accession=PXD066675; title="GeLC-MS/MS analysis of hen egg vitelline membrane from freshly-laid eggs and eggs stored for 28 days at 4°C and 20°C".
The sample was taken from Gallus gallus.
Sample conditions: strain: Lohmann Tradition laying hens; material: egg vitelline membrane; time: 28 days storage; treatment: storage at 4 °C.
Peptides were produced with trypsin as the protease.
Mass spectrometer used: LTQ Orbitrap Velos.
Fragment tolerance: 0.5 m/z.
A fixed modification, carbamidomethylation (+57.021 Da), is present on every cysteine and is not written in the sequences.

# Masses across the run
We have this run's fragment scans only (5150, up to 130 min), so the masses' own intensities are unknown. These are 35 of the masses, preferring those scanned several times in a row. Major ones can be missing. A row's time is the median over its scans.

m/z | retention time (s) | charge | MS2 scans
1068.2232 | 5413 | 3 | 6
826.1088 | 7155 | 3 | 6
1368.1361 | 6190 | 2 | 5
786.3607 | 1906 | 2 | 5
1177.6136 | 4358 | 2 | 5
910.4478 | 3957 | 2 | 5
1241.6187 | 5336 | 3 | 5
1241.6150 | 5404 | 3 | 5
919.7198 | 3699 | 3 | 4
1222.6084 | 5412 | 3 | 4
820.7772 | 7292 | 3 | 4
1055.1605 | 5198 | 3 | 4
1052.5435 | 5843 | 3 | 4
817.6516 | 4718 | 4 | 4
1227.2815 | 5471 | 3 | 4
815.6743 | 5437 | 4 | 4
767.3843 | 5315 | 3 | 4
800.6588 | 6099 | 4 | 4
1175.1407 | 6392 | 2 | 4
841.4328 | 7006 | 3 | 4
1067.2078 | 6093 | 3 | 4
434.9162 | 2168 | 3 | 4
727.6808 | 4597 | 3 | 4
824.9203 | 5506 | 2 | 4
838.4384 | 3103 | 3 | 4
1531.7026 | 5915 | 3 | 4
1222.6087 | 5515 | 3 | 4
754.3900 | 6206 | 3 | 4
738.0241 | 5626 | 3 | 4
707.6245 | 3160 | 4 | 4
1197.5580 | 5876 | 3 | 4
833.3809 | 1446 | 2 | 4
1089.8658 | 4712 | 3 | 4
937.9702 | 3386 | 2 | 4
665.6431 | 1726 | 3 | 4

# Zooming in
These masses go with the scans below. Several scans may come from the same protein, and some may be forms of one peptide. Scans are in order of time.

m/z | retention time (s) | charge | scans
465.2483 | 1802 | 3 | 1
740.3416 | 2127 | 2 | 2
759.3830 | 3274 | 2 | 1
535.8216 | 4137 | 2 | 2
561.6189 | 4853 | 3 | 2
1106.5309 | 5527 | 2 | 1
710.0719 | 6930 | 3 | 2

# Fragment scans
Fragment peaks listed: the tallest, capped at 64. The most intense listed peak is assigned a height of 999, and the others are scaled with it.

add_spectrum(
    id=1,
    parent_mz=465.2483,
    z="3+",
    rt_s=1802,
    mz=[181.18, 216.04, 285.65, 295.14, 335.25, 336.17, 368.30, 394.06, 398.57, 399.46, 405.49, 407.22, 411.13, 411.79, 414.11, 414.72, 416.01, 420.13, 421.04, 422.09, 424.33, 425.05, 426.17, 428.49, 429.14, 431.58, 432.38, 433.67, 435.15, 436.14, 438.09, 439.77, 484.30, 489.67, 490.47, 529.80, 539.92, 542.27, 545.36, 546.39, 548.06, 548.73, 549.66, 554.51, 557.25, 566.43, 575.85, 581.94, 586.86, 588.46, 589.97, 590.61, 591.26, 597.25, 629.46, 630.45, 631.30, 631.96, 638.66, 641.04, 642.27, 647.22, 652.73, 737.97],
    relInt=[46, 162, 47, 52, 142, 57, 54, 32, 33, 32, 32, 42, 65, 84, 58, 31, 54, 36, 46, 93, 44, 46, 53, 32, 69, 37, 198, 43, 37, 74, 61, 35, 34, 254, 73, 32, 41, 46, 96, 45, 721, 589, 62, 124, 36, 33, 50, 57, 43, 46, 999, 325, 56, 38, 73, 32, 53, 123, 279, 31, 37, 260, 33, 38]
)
Best candidate: TNAENEFVTIKK (90%)
Protein: Keratin, type II cytoskeletal 1 (KRT1, P04264, Homo sapiens) (or a close relative), a common contaminant
Peak annotations:
b2: 216.04
y8 2+: 489.67
y9-H2O 2+: 545.36
y9 2+: 554.51
y5: 588.46
y10 2+: 589.97
y11 2+: 647.22

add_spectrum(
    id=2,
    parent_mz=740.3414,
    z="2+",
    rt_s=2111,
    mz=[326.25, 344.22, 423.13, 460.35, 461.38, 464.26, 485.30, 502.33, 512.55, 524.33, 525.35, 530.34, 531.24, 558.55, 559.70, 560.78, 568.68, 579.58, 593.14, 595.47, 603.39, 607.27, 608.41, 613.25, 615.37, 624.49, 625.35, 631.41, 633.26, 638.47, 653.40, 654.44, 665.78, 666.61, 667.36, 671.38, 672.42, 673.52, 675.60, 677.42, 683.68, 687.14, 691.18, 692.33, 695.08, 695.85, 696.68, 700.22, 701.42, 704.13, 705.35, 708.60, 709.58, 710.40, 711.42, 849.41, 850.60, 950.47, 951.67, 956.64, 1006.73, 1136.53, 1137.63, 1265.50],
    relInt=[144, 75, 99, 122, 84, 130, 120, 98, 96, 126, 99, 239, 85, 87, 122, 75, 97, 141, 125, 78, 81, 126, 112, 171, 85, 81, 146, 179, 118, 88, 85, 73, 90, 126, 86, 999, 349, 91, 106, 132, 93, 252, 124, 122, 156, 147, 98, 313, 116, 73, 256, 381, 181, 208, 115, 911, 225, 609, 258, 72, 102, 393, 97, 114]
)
Best candidate: LTEWTNPNTM[+15.9949]EK (95%)
Protein: Ovalbumin-related protein X (SERPINB14C) (OVALX, A0A8V0YAS0)
Peak annotations:
b3-H2O: 326.25
b3: 344.22
y3: 423.13
a4: 502.33
y4: 524.33
b4: 530.34
b4 13C: 531.24
a5: 603.39
b5-H2O: 613.25
b5: 631.41
y5: 638.47
y7: 849.41
y7 13C: 850.60
y8: 950.47
b8: 956.64
y9: 1136.53
y9 13C: 1137.63
y10: 1265.50

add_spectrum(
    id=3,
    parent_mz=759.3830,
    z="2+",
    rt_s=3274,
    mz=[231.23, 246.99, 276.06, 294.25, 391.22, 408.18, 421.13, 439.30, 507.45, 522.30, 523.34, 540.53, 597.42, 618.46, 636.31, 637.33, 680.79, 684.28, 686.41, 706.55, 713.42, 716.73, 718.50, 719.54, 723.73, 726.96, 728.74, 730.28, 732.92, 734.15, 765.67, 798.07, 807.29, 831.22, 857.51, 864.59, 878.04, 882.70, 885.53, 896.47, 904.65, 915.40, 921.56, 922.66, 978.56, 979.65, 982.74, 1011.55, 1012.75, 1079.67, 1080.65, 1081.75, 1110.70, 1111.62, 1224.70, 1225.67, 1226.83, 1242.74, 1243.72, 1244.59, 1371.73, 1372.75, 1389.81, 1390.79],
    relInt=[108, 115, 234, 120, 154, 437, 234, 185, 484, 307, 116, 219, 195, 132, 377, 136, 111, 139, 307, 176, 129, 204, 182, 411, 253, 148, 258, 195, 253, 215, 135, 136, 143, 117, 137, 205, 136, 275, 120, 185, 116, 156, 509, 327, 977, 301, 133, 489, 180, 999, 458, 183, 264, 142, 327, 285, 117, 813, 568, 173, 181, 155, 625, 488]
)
Best candidate: KFYTGGVEEVNFK (99%)
Protein: Ovalbumin-related protein Y (SERPINB14B, P01014)
Peak annotations:
y2: 294.25
y3-NH3: 391.22
y3: 408.18
b3: 439.30
y4: 507.45
b4-H2O: 522.30
b4 or y10 2+: 540.53
b5: 597.42
y5-H2O: 618.46
y5: 636.31
y5 13C: 637.33
b12 2+ or y12-H2O 2+: 686.41
y7: 864.59
y8: 921.56
y8 13C: 922.66
y9: 978.56
y9 13C: 979.65
b9: 1011.55
y10: 1079.67
y10 13C: 1080.65
b10: 1110.70
b10 13C: 1111.62
b11: 1224.70
y11: 1242.74
y11 13C: 1243.72
b12: 1371.73
y12: 1389.81
y12 13C: 1390.79

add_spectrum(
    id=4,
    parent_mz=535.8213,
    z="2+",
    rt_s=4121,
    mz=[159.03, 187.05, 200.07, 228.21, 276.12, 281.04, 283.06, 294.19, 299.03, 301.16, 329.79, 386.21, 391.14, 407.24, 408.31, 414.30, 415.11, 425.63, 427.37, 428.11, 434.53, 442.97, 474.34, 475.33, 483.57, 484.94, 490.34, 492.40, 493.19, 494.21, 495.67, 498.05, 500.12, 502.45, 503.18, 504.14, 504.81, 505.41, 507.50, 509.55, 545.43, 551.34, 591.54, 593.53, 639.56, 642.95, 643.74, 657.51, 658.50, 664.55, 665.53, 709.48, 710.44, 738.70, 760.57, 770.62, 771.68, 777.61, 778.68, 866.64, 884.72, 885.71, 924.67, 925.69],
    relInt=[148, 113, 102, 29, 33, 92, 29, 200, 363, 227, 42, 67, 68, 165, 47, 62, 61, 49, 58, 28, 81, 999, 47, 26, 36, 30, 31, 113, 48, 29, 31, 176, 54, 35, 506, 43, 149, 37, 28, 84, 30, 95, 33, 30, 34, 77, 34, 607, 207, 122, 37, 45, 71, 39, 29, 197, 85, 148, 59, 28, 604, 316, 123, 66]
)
Best candidate: SVNIHLLFK (99%)
Protein: Ovalbumin-related protein X (SERPINB14C) (OVALX, A0A8V0YAS0)
Peak annotations:
a2: 159.03
b2: 187.05
y2: 294.19
b3: 301.16
y3: 407.24
y3 13C: 408.31
b4: 414.30
y7 2+: 442.97
y8 2+: 492.40
b5: 551.34
y5: 657.51
y5 13C: 658.50
b6: 664.55
b6 13C: 665.53
b7-NH3: 760.57
y6: 770.62
y6 13C: 771.68
b7: 777.61
b7 13C: 778.68
y7: 884.72
y7 13C: 885.71
b8: 924.67
b8 13C: 925.69

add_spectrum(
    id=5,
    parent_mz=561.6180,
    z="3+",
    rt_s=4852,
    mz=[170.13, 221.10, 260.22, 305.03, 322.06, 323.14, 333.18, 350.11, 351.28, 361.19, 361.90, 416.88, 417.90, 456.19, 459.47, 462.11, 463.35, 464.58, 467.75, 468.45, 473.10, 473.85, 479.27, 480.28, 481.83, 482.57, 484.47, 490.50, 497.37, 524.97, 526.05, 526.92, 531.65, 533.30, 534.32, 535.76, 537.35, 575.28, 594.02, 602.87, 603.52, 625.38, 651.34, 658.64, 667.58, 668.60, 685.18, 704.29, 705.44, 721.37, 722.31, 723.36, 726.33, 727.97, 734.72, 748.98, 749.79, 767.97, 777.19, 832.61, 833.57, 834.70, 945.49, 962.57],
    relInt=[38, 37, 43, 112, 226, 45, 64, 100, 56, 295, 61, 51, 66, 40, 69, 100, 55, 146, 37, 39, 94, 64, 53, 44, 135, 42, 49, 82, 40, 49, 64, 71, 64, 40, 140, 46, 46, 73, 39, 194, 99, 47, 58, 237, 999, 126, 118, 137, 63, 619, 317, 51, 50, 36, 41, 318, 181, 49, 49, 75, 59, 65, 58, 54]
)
Best candidate: WYEIEKLPSNFEK (99%)
Protein: Apolipoprotein D (APOD, A0A8V0YU84)
Peak annotations:
b2: 350.11
y6 2+: 361.19
y7 2+: 417.90
b3: 479.27
y8 2+ or b7 2+: 481.83
y10 2+: 602.87
y11-H2O 2+: 658.64
y11 2+: 667.58
b11 2+ or y6-NH3: 704.29
y6 or b5: 721.37
y12 2+: 748.98

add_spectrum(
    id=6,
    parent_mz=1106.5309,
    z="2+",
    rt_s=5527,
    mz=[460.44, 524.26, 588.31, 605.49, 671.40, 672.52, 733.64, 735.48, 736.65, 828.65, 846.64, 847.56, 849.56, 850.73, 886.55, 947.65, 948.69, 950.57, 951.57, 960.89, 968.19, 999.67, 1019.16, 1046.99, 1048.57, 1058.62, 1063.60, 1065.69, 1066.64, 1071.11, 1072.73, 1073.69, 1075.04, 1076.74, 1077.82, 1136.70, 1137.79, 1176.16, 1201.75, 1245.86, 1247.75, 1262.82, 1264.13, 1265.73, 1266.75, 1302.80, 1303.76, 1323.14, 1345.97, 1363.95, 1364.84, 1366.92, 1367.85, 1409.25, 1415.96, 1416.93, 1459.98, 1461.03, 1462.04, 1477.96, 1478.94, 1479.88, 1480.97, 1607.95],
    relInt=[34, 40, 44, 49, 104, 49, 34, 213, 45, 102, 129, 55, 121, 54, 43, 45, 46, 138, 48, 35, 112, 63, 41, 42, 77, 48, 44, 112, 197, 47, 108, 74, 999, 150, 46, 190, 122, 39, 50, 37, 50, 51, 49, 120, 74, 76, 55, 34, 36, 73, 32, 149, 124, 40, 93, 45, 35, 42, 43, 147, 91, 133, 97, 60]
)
Compared with scan 2, this peptide measures about 732.38 Da heavier. The peaks in common include that scan's y4, y7, y8, y9 and y10. Shifted by that mass: that scan's b3 to 1076.74 (b9 here), b4 to 1262.82 (b10 here), b5 to 1363.95 (b11 here).
Best candidate: TINFEKLTEWTNPNTM[+15.9949]EK (99%)
Protein: Ovalbumin-related protein X (SERPINB14C) (OVALX, A0A8V0YAS0)
Peak annotations:
y4: 524.26
b5: 605.49
b6: 733.64
y6: 735.48
y6 13C: 736.65
b7-H2O: 828.65
b7: 846.64
b7 13C: 847.56
y7: 849.56
y7 13C: 850.73
b8: 947.65
y8: 950.57
y8 13C: 951.57
y16 2+: 999.67
b9-H2O: 1058.62
b9: 1076.74
b9 13C: 1077.82
y9: 1136.70
y9 13C: 1137.79
b10-NH3: 1245.86
y10-H2O: 1247.75
b10: 1262.82
y10: 1265.73
y10 13C: 1266.75
b11-H2O: 1345.97
b11: 1363.95
b11 13C: 1364.84
y11: 1366.92
y11 13C: 1367.85
b12-H2O: 1459.98
b12: 1477.96
b12 13C: 1478.94
y12: 1479.88
y12 13C: 1480.97
y13: 1607.95

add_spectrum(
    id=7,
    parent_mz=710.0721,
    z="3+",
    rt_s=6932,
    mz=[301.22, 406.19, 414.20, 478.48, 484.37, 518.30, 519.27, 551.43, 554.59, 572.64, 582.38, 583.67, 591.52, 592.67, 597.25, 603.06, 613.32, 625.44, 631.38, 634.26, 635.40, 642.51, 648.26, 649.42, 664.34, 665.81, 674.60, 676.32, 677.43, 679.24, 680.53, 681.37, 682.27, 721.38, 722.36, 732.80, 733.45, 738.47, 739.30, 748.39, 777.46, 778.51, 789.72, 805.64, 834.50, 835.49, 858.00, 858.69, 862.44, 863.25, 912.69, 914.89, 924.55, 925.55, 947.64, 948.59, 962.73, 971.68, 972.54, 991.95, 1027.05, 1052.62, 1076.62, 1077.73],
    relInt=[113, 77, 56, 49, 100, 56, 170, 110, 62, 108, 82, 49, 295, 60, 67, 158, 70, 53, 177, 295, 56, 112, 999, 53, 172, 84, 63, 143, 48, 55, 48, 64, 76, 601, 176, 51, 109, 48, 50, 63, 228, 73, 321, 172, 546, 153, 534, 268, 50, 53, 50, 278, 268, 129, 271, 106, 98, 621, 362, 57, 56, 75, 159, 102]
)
Relative to scan 4, the neutral mass is about 1057.57 Da heavier. Recurring here: scan 4's b3, b4, b5, b6, b7 and b8. Shifted by that mass, divided by the ion's charge: that scan's y7 2+ to 971.68 (y17 2+ here).
Best candidate: SVNIHLLFKELLSDITASK (99%)
Protein: Ovalbumin-related protein X (SERPINB14C) (OVALX, A0A8V0YAS0)
Peak annotations:
b3: 301.22
y4: 406.19
b4: 414.20
y5: 519.27
b5: 551.43
y15 3+: 572.64
b10-H2O 2+: 582.38
b10 2+: 591.52
y11 2+: 603.06
y6: 634.26
y6 13C: 635.40
y17 3+ or b11 2+: 648.26
b6: 664.34
y12 2+: 676.32
y7: 721.38
y7 13C: 722.36
b7: 777.46
b7 13C: 778.51
y14 2+: 789.72
b14 2+: 805.64
y8: 834.50
y8 13C: 835.49
y15 2+: 858.00
b16 2+: 912.69
y16 2+: 914.89
b8: 924.55
b8 13C: 925.55
y9: 947.64
y9 13C: 948.59
y17-H2O 2+: 962.73
y17 2+: 971.68
b9: 1052.62
y10: 1076.62
y10 13C: 1077.73

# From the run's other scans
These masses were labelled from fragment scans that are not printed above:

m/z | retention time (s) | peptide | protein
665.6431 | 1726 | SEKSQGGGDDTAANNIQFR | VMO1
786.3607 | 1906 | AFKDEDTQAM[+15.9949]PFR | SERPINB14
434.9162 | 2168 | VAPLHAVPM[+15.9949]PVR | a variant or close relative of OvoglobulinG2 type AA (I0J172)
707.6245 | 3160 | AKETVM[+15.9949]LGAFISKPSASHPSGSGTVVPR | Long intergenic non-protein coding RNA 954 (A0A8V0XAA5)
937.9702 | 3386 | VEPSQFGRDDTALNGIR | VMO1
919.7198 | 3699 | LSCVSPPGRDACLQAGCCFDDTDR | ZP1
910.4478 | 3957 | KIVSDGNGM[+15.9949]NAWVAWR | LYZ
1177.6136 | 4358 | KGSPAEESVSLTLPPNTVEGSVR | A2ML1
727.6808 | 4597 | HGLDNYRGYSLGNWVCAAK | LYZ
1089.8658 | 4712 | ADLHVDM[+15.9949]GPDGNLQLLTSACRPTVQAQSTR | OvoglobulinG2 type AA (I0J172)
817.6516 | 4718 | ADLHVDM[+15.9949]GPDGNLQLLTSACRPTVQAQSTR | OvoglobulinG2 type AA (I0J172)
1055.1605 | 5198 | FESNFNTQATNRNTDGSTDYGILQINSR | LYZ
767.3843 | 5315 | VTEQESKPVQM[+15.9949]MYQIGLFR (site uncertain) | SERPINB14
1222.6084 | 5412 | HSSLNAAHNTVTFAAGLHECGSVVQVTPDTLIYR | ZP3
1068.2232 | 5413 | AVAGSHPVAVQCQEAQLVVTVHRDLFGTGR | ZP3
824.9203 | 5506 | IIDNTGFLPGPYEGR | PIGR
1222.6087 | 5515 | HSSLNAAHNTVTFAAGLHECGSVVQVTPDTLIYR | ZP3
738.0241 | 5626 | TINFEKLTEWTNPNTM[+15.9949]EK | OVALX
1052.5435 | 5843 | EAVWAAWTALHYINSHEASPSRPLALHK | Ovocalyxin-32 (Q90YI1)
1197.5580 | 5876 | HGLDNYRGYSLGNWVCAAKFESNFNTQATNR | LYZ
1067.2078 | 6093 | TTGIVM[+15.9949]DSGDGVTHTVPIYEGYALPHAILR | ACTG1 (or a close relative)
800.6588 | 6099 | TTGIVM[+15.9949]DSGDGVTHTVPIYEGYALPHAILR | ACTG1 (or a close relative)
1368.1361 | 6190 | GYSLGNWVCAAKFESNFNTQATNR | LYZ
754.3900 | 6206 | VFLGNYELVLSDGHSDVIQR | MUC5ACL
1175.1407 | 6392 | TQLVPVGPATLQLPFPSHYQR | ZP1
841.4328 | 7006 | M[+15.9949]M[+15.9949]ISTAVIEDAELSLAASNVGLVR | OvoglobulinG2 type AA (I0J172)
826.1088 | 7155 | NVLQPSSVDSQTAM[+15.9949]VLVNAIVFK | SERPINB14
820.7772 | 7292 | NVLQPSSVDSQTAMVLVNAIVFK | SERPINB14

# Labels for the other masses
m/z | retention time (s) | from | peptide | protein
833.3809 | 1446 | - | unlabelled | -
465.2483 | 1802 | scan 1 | TNAENEFVTIKK | KRT1 of Homo sapiens (or a close relative), a contaminant
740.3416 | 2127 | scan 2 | LTEWTNPNTM[+15.9949]EK | OVALX
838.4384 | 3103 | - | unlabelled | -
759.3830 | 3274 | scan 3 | KFYTGGVEEVNFK | SERPINB14B
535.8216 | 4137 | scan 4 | SVNIHLLFK | OVALX
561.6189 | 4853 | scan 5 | WYEIEKLPSNFEK | APOD
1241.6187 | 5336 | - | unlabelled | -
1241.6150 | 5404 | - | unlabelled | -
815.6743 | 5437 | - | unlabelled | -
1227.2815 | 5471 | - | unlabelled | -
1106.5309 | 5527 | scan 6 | TINFEKLTEWTNPNTM[+15.9949]EK | OVALX
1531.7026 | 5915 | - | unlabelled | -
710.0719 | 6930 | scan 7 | SVNIHLLFKELLSDITASK | OVALX

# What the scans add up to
- Scans 2, 4, 6 and 7: 4 peptides of Ovalbumin-related protein X (SERPINB14C) (OVALX, A0A8V0YAS0). These scans cover residues 136-154 and 318-335 of its 447 residues.